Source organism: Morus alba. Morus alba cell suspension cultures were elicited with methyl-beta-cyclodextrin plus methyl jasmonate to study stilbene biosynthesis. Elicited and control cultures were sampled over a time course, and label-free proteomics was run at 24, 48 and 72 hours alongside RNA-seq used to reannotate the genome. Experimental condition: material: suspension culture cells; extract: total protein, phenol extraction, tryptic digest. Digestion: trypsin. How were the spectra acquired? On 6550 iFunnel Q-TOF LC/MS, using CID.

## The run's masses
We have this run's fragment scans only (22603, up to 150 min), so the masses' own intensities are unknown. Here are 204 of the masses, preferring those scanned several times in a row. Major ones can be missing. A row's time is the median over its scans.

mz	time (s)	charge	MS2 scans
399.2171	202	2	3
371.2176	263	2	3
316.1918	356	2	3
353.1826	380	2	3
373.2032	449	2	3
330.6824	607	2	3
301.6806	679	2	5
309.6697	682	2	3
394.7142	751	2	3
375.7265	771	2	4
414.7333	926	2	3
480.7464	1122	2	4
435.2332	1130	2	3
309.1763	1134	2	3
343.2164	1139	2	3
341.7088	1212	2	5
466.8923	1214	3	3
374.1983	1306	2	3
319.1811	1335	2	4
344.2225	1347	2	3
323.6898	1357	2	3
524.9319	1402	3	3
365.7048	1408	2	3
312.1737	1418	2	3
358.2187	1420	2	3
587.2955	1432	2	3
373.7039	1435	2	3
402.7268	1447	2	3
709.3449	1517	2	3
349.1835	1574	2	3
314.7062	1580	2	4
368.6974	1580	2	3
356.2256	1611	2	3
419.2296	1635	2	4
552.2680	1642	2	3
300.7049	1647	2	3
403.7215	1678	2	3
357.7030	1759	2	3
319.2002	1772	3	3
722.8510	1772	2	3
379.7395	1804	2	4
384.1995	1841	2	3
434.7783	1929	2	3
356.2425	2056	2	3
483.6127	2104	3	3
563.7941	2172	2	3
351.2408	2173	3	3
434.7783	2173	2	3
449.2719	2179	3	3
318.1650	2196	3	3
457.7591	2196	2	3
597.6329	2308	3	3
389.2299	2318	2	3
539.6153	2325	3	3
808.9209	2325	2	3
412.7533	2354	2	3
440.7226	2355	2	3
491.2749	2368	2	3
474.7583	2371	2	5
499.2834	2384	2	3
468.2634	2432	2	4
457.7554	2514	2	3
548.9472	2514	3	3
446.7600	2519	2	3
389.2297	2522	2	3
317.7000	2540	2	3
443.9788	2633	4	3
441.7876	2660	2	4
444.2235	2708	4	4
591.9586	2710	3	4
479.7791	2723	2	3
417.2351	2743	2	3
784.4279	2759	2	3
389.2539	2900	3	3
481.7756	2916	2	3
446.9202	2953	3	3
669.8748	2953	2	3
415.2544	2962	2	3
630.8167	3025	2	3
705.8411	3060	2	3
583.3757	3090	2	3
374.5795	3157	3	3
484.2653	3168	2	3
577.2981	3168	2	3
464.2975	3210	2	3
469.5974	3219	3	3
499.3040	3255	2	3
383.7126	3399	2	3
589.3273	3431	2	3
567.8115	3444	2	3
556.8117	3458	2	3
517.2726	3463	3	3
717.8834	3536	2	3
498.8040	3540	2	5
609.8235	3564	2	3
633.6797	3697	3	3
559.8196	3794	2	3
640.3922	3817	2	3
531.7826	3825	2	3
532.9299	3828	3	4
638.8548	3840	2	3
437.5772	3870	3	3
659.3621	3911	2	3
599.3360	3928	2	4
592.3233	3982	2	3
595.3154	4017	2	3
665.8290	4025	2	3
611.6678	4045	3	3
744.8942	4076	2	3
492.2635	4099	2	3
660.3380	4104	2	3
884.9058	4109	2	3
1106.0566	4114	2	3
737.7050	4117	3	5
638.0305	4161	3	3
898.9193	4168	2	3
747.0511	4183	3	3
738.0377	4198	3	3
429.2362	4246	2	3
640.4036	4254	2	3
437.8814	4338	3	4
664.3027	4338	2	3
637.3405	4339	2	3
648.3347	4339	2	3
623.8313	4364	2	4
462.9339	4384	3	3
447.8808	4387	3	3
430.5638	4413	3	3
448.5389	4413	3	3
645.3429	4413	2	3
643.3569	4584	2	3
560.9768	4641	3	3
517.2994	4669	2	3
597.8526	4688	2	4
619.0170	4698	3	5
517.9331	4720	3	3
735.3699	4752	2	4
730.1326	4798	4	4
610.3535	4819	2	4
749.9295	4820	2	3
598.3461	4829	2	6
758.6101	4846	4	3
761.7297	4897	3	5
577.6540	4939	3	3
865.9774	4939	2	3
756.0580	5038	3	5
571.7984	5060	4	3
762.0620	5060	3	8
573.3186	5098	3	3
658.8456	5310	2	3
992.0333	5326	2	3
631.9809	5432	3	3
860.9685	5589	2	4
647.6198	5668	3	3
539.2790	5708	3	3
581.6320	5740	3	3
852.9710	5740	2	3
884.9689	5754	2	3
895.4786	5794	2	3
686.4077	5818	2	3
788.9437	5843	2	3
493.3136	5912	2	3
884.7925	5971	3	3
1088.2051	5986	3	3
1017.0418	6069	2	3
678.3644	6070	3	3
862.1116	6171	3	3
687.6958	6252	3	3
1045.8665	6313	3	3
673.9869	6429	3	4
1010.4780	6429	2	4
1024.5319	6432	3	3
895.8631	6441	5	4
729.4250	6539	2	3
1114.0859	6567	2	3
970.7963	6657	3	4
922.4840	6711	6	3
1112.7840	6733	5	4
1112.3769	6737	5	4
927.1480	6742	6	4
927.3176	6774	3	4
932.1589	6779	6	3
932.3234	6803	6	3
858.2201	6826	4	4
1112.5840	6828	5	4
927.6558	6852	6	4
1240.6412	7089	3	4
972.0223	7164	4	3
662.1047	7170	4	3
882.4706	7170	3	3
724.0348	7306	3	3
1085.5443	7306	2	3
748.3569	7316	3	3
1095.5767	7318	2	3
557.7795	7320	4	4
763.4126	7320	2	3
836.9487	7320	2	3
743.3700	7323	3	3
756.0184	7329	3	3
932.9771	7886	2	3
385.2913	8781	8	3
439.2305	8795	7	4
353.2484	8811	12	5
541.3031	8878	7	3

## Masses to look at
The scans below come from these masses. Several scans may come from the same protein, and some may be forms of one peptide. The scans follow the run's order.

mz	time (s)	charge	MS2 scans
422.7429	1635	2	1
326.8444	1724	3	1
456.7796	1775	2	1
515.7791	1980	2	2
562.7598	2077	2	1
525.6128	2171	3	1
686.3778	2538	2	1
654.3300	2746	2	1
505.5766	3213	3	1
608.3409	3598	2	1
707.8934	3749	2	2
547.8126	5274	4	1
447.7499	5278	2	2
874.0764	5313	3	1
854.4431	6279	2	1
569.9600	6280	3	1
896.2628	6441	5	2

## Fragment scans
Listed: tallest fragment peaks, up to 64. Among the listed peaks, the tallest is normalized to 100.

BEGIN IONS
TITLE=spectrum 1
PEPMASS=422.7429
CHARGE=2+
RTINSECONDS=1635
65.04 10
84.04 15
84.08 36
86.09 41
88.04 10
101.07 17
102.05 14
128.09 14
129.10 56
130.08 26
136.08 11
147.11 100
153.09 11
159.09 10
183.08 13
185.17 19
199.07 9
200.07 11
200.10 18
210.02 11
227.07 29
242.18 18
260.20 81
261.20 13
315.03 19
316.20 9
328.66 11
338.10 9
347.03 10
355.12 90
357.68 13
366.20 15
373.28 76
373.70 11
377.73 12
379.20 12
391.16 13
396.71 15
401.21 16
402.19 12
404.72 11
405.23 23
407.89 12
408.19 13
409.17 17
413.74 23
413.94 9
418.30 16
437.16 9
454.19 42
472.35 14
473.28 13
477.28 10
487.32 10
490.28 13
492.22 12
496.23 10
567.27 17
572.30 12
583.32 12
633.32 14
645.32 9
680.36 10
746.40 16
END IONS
Peaks accounted for:
147.11 y1
260.20 y2
373.28 y3
472.35 y4
129.10 y1-H2O
130.08 y1-NH3
227.07 b2-H2O
355.12 b3-H2O
454.19 b4-H2O
567.27 b5-H2O
680.36 b6-H2O
102.05 a1
413.74 p-H2O 2+
84.04 immonium E-H2O
84.08 immonium K-NH3
86.09 immonium L/I
88.04 immonium D
101.07 immonium Q
Best match: EDQVLIK 0.90

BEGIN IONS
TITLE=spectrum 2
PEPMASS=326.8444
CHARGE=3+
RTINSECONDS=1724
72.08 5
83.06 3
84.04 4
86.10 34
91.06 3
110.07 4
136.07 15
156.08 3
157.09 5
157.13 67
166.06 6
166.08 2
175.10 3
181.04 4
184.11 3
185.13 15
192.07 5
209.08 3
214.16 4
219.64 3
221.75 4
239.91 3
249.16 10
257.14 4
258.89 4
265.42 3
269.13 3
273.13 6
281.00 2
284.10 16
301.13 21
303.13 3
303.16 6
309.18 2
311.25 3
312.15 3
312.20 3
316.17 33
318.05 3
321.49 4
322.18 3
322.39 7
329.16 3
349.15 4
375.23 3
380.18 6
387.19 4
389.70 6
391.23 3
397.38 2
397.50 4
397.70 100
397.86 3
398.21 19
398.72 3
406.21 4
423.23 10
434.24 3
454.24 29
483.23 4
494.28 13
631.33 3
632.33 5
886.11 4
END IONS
Peaks accounted for:
322.18 y2
423.23 y3
494.28 y4
631.33 y5
316.17 y5 2+
397.70 y6 2+
454.24 y7 2+
185.13 b2
406.21 y3-NH3
157.13 a2
273.13 int. YH-CO
301.13 int. YH
86.10 immonium L/I
110.07 immonium H
136.07 immonium Y
Best match: AIYHATFR 0.99

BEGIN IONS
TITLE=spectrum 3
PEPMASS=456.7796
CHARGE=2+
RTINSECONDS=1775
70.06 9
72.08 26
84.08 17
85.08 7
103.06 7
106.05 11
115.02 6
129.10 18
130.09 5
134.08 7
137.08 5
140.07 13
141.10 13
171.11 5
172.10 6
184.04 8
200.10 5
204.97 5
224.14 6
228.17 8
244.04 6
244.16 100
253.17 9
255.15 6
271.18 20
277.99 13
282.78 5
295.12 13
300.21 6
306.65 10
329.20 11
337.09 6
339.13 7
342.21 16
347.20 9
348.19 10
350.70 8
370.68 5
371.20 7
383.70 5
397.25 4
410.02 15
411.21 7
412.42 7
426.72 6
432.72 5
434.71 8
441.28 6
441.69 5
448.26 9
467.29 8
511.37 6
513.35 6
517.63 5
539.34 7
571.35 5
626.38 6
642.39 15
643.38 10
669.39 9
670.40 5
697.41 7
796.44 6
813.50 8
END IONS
Peaks accounted for:
244.16 y2
571.35 y5
642.39 y6
813.50 y7
271.18 b2
342.21 b3
441.28 b4
669.39 b6
130.09 y1-NH3
796.44 y7-NH3
253.17 b2-H2O
448.26 p-NH3 2+
70.06 immonium P
72.08 immonium V
84.08 immonium K-NH3
Best match: VK[+43.0058]AVIDPK 0.75; else [+43.0058]-VKAVIDPK 0.10
The site of the modification is ambiguous.

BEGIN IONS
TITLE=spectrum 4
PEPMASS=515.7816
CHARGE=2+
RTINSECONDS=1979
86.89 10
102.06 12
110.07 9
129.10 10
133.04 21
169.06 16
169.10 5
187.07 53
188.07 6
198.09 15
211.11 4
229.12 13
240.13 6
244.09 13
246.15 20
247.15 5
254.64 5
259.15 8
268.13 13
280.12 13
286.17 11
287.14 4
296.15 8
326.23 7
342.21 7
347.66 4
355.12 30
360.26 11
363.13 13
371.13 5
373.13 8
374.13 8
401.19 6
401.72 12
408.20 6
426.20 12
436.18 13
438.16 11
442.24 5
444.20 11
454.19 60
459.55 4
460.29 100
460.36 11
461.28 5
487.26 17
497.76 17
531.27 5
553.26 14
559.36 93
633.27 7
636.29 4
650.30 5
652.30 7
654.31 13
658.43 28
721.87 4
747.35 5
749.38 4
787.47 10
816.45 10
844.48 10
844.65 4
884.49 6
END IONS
Peaks accounted for:
246.15 y2
460.29 y4
559.36 y5
658.43 y6
787.47 y7
844.48 y8
187.07 b2
244.09 b3
373.13 b4
342.21 y3-NH3
884.49 y9-NH3
442.24 y9-H2O 2+
169.06 b2-H2O
355.12 b4-H2O
454.19 b5-H2O
553.26 b6-H2O
654.31 b7-H2O
102.06 a1
229.12 int. EV
286.17 int. TIA
Best match: EGGEVVTIAR 0.99

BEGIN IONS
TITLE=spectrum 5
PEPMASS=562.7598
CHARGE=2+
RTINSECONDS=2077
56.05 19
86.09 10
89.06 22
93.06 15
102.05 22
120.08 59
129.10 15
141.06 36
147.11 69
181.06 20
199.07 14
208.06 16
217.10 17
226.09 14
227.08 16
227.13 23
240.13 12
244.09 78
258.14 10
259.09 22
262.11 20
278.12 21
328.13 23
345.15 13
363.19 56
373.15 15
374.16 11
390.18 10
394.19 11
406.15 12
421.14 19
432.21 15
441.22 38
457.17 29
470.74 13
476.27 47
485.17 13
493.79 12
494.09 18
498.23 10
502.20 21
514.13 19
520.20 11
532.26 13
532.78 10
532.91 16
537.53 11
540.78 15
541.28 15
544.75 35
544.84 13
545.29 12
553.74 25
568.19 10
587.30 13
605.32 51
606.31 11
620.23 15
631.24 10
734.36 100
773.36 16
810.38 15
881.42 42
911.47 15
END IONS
Peaks accounted for:
147.11 y1
363.19 y3
476.27 y4
605.32 y5
734.36 y6
881.42 y7
441.22 y7 2+
498.23 y8 2+
244.09 b2
520.20 b4
129.10 y1-H2O
258.14 y2-H2O
587.30 y5-H2O
432.21 y7-H2O 2+
373.15 b3-H2O
502.20 b4-H2O
631.24 b5-H2O
102.05 a1
553.74 p-H2O 2+
259.09 int. EE
86.09 immonium L/I
120.08 immonium F
Best match: ENFEELSEK 0.99

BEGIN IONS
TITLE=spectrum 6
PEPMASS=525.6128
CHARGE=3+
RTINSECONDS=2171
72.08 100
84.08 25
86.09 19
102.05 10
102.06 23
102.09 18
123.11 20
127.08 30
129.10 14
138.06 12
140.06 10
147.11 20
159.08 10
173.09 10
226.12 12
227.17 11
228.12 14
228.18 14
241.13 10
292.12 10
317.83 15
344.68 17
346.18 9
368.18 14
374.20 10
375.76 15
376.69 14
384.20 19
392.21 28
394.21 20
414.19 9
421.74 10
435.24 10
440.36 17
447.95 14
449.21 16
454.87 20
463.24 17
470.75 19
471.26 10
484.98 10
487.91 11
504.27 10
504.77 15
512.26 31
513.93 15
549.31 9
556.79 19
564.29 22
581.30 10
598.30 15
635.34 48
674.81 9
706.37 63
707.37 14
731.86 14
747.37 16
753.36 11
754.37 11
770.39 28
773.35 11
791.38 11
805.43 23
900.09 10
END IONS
Peaks accounted for:
147.11 y1
392.21 y4
463.24 y5
564.29 y6
635.34 y7
706.37 y8
805.43 y9
384.20 b3
512.26 b5
770.39 b7
435.24 b8 2+
470.75 b9 2+
556.79 b11 2+
129.10 y1-H2O
374.20 y4-H2O
344.68 y8-H2O 2+
394.21 y9-H2O 2+
753.36 b7-NH3
376.69 b7-H2O 2+
159.08 int. AS
173.09 int. AT
72.08 immonium V
84.08 immonium K-NH3
Best match: HVFGASK[+43.0058]VAATASTGK 0.90

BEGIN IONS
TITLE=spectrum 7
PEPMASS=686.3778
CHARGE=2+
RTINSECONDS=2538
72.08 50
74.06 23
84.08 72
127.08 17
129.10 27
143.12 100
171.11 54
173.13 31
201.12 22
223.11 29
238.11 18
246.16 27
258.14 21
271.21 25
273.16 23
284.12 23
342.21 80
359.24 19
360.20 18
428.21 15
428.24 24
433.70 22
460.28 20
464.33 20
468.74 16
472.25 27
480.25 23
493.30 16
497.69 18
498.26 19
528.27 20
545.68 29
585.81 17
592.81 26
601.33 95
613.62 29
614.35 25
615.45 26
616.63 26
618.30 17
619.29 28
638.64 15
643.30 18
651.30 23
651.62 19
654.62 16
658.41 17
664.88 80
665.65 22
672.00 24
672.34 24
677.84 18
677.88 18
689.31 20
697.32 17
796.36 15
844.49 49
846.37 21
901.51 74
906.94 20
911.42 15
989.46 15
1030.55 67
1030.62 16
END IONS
Compared with scan 4, this peptide measures about 341.19 Da heavier. The peaks in common include scan 4's y2, y4, y6 and y8. Shifted by that mass: scan 4's b2 to 528.27 (b5 here).
Peaks accounted for:
246.16 y2
359.24 y3
460.28 y4
658.41 y6
844.49 y8
901.51 y9
1030.55 y10
601.33 y11 2+
171.11 b2
342.21 b3
528.27 b5
592.81 y11-NH3 2+
697.32 b7-NH3
498.26 b10-H2O 2+
143.12 a2
173.13 int. VT-CO
201.12 int. VT
72.08 immonium V
74.06 immonium T
Best match: AVK[+43.0058]EGGEVVTIAR 0.90

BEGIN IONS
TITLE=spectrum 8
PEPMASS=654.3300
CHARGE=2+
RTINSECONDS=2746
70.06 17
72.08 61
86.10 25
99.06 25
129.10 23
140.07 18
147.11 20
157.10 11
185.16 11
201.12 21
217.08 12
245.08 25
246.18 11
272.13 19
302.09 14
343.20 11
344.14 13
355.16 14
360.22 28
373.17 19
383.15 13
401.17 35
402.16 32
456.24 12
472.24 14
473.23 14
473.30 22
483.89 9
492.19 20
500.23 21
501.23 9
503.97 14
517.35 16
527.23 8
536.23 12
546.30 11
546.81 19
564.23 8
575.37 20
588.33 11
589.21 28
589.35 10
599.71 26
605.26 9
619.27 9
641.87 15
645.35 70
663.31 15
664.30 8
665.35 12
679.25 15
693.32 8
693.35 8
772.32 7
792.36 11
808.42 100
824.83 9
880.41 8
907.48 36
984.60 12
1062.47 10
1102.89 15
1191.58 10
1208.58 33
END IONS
Peaks accounted for:
147.11 y1
246.18 y2
360.22 y3
473.30 y4
588.33 y5
645.35 y6
808.42 y7
907.48 y8
1208.58 y11
157.10 b2
272.13 b3
401.17 b4
500.23 b5
663.31 b6
1062.47 b10
343.20 y3-NH3
1191.58 y11-NH3
129.10 a2
373.17 a4
472.24 a5
217.08 int. DE-CO
245.08 int. DE
344.14 int. DEV
72.08 immonium V
86.10 immonium L/I
Best match: VGDEVYGDINVK 0.99

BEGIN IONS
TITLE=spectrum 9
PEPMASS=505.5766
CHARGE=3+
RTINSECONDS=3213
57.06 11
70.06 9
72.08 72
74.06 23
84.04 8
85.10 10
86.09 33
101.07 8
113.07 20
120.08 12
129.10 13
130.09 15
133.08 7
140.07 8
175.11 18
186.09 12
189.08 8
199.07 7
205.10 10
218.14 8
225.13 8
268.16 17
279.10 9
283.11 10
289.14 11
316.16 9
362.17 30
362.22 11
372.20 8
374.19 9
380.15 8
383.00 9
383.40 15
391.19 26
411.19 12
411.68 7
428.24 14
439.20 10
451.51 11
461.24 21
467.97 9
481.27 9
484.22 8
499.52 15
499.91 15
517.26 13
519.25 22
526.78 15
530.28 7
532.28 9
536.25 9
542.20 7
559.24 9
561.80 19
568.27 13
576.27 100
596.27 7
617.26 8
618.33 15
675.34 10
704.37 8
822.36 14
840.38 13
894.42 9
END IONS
Peaks accounted for:
391.19 y3
519.25 y4
576.27 y5
675.34 y6
362.17 b3
461.24 b4
840.38 b7
559.24 y5-NH3
568.27 y10-H2O 2+
822.36 b7-H2O
380.15 int. YDT
72.08 immonium V
101.07 immonium Q
120.08 immonium F
Best match: FDVVYDTVGQSER 0.99

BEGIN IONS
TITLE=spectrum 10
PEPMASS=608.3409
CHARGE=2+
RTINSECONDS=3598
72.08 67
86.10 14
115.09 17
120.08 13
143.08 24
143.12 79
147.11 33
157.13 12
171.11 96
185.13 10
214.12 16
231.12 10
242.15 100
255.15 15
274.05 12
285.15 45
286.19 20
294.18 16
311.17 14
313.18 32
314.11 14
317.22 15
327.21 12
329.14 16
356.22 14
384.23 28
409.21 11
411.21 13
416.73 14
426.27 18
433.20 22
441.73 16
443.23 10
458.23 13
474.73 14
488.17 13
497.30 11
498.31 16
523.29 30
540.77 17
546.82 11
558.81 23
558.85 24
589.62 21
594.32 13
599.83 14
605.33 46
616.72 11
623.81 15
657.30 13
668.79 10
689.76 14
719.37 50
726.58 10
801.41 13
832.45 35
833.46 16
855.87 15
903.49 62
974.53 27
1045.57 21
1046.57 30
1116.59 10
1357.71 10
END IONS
Peaks accounted for:
147.11 y1
294.18 y2
409.21 y3
605.33 y5
719.37 y6
832.45 y7
416.73 y7 2+
903.49 y8
974.53 y9
1045.57 y10
523.29 y10 2+
1116.59 y11
558.81 y11 2+
171.11 b2
242.15 b3
313.18 b4
384.23 b5
497.30 b6
594.32 b7-NH3
143.12 a2
599.83 p-NH3 2+
214.12 int. AAA
285.15 int. AAAA
311.17 int. NPV
72.08 immonium V
86.10 immonium L/I
120.08 immonium F
Best match: VAAAALNPVDFK 0.65; else VAAAAINPVDFK 0.30
The I/L forms fit the peaks equally well.

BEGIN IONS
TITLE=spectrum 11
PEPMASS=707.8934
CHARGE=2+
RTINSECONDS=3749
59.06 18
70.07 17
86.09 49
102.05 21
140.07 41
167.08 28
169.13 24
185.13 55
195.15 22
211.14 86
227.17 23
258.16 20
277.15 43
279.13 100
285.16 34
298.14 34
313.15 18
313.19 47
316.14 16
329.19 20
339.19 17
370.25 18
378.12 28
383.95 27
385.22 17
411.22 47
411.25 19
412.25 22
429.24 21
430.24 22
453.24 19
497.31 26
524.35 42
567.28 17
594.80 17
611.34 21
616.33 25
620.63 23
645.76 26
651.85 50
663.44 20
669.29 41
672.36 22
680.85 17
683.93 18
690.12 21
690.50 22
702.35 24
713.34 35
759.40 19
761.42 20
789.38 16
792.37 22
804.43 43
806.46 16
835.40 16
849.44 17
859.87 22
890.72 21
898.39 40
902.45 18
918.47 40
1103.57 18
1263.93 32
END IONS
Peaks accounted for:
804.43 y6
918.47 y7
313.19 b4
497.31 b6
70.07 immonium P
86.09 immonium L/I
Best match: VAAAALNPVDFK[+43.0058]R 0.25

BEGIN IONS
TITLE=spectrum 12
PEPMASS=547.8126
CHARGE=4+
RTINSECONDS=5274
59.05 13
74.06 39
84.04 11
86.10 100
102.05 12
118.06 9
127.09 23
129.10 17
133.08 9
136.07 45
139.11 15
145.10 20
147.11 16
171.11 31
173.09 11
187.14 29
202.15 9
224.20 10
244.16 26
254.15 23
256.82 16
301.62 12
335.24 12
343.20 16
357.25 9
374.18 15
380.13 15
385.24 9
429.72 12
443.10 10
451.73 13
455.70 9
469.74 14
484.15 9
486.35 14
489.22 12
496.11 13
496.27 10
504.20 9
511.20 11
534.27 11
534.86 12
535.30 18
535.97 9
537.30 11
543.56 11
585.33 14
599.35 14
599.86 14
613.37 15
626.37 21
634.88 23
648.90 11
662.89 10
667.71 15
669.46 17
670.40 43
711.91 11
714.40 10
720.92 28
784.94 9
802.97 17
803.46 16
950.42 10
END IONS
Peaks accounted for:
147.11 y1
74.06 y1 2+
244.16 y2
669.46 y6
335.24 y6 2+
599.35 y10 2+
634.88 y11 2+
670.40 y12 2+
720.92 y13 2+
535.30 y14 3+
171.11 b2
385.24 b4
585.33 b6
129.10 y1-H2O
626.37 y11-NH3 2+
711.91 y13-H2O 2+
254.15 b3-H2O
357.25 a4
543.56 p-NH3 4+
145.10 int. TA-CO
173.09 int. TA
343.20 int. GTLA
84.04 immonium E-H2O
86.10 immonium L/I
102.05 immonium E
136.07 immonium Y
Best match: IGTLAEYTAAEEK[+43.0058]VLALKPK 0.35

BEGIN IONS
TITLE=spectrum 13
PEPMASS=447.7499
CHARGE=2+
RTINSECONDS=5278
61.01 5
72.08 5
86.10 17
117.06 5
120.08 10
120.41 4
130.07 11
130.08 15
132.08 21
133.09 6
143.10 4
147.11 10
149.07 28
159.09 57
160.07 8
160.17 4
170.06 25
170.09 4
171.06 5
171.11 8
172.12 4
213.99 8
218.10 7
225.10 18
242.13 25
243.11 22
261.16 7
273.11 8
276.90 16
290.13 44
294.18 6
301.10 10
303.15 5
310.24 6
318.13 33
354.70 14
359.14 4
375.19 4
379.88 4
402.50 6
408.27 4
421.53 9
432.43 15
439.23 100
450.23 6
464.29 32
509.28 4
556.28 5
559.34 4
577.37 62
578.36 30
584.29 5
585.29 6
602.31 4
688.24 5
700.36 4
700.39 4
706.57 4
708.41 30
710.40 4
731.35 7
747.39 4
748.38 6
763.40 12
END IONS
Peaks accounted for:
147.11 y1
294.18 y2
464.29 y4
577.37 y5
708.41 y6
354.70 y6 2+
318.13 b2
748.38 b6
290.13 a2
439.23 p-NH3 2+
171.11 int. LG
261.16 int. LF
86.10 immonium L/I
120.08 immonium F
159.09 immonium W
Best match: WMLGLFK 0.95

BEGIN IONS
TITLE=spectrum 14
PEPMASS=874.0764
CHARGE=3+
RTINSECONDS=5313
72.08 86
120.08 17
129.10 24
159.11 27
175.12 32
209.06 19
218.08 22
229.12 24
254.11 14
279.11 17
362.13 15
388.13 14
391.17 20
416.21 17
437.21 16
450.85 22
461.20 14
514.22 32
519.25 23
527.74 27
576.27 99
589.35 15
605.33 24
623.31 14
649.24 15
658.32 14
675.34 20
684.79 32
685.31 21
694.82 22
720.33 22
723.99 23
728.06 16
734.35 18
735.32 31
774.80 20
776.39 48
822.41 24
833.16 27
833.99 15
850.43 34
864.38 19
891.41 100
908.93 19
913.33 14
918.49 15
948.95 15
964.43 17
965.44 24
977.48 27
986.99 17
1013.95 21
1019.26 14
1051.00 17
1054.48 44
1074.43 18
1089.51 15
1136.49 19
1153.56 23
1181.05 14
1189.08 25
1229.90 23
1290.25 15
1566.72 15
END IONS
Against scan 9, the neutral mass is about 1105.50 Da heavier. The peaks in common include that scan's y4, y5 and y6. Shifted by that mass: that scan's b4 to 1566.72 (b13 here).
Peaks accounted for:
175.12 y1
519.25 y4
576.27 y5
675.34 y6
776.39 y7
891.41 y8
1054.48 y9
527.74 y9 2+
1153.56 y10
1051.00 y18 2+
1189.08 y20 2+
391.17 b3
649.24 b5
734.35 b12 2+
1566.72 b13
658.32 y6-NH3
437.21 y8-H2O 2+
977.48 y17-H2O 2+
964.43 b16-H2O 2+
1013.95 b17-H2O 2+
72.08 immonium V
120.08 immonium F
Best match: ENFEELSEKFDVVYDTVGQSER 0.99

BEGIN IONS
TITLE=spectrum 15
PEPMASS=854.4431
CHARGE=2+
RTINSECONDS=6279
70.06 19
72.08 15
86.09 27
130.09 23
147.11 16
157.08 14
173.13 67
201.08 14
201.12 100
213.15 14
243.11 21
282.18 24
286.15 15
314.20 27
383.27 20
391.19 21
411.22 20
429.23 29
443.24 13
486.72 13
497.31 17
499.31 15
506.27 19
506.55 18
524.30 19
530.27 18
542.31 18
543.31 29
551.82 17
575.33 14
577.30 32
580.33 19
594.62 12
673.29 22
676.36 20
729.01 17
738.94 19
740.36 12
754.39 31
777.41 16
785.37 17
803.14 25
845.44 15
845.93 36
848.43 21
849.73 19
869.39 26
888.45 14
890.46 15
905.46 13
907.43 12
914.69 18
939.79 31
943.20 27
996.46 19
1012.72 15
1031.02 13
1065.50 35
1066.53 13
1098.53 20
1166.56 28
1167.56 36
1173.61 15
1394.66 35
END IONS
Peaks accounted for:
147.11 y1
506.27 y4
577.30 y5
676.36 y6
777.41 y7
905.46 y8
1065.50 y9
1166.56 y10
1394.66 y12
754.39 y13 2+
201.12 b2
314.20 b3
429.23 b4
542.31 b5
130.09 y1-NH3
888.45 y8-NH3
411.22 b4-H2O
524.30 b5-H2O
785.37 b7-H2O
173.13 a2
845.44 p-H2O 2+
845.93 p-NH3 2+
72.08 immonium V
86.09 immonium L/I
1167.56 y10 13C
Best match: SLLDLTC[+57.0215]QTVADMIK 0.99

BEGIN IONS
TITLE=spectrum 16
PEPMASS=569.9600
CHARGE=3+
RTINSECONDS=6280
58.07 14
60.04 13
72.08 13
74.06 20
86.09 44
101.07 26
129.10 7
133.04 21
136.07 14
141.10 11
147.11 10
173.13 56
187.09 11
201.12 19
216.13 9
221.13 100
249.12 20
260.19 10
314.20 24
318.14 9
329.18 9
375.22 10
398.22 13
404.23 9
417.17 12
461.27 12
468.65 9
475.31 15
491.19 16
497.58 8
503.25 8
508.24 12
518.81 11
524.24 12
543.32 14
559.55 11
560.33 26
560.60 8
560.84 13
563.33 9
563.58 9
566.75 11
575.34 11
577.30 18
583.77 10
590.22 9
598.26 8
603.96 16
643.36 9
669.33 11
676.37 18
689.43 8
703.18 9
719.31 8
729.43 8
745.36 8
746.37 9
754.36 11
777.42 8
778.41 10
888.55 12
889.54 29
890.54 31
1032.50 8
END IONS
Same neutral mass as scan 15, at another charge and at about the same time. The peaks in common include that scan's b2, b3, y1, y5, y6 and y7.
Peaks accounted for:
147.11 y1
74.06 y1 2+
260.19 y2
577.30 y5
676.37 y6
777.42 y7
583.77 y10 2+
754.36 y13 2+
503.25 y13 3+
201.12 b2
314.20 b3
643.36 b6
1032.50 b9
524.24 y9-H2O 2+
745.36 y13-H2O 2+
60.04 a1
173.13 a2
491.19 int. TC[+57.0215]QT
72.08 immonium V
86.09 immonium L/I
101.07 immonium Q
133.04 immonium C(cam)
Best match: SLLDLTC[+57.0215]QTVADMIK 0.99

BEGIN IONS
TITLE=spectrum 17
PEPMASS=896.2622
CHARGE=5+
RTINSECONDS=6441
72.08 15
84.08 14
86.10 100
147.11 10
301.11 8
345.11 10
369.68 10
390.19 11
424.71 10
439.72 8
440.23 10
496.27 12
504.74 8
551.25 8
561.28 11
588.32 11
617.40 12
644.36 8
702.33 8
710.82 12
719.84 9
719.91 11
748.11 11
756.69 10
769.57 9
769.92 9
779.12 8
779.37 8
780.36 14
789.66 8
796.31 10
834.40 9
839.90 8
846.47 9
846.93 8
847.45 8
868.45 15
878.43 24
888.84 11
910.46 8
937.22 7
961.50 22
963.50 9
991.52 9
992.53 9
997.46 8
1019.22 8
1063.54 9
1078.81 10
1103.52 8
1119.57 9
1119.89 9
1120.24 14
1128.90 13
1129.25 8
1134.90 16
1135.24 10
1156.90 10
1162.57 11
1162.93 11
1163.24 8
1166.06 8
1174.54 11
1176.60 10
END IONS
Peaks accounted for: no ion series assigned
Best match: unassigned

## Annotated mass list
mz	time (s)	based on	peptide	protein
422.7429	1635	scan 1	EDQVLIK	Quinone oxidoreductase-like protein (W9SPT9)
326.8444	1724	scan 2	AIYHATFR	Proteasome subunit beta (W9S0E7)
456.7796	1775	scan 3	VK[+43.0058]AVIDPK (site uncertain)	Quinone oxidoreductase-like protein (W9SPT9)
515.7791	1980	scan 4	EGGEVVTIAR	Quinone oxidoreductase-like protein (W9SPT9)
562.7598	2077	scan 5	ENFEELSEK	Quinone oxidoreductase-like protein (W9SPT9)
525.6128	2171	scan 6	HVFGASK[+43.0058]VAATASTGK	Quinone oxidoreductase-like protein (W9SPT9)
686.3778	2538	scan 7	AVK[+43.0058]EGGEVVTIAR	Quinone oxidoreductase-like protein (W9SPT9)
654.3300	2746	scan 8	VGDEVYGDINVK	a variant or close relative of Quinone oxidoreductase-like protein (W9SPT9)
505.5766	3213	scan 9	FDVVYDTVGQSER	Quinone oxidoreductase-like protein (W9SPT9)
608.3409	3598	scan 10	VAAAALNPVDFK (I or L uncertain)	a variant or close relative of Quinone oxidoreductase-like protein (W9SPT9)
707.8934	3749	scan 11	VAAAALNPVDFK[+43.0058]R (only a guess)	a variant or close relative of Quinone oxidoreductase-like protein (W9SPT9), if the peptide is right
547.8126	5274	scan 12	IGTLAEYTAAEEK[+43.0058]VLALKPK (only a guess)	a variant or close relative of Quinone oxidoreductase-like protein (W9SPT9), if the peptide is right
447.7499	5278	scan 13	WMLGLFK	Quinone oxidoreductase-like protein (W9SPT9)
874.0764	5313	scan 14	ENFEELSEKFDVVYDTVGQSER	Quinone oxidoreductase-like protein (W9SPT9)
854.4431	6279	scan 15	SLLDLTC[+57.0215]QTVADMIK	a variant or close relative of SKP1-like protein (W9T0P4)
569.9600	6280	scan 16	SLLDLTC[+57.0215]QTVADMIK	a variant or close relative of SKP1-like protein (W9T0P4)
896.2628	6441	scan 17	not assigned	-

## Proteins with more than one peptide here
- Scans 1, 3, 4, 5, 6, 7, 8, 9, 10, 13 and 14: 11 peptides of Quinone oxidoreductase-like protein (L484_020498, W9SPT9, Morus notabilis) or of its close relatives. Scans 11 and 12 may belong here too.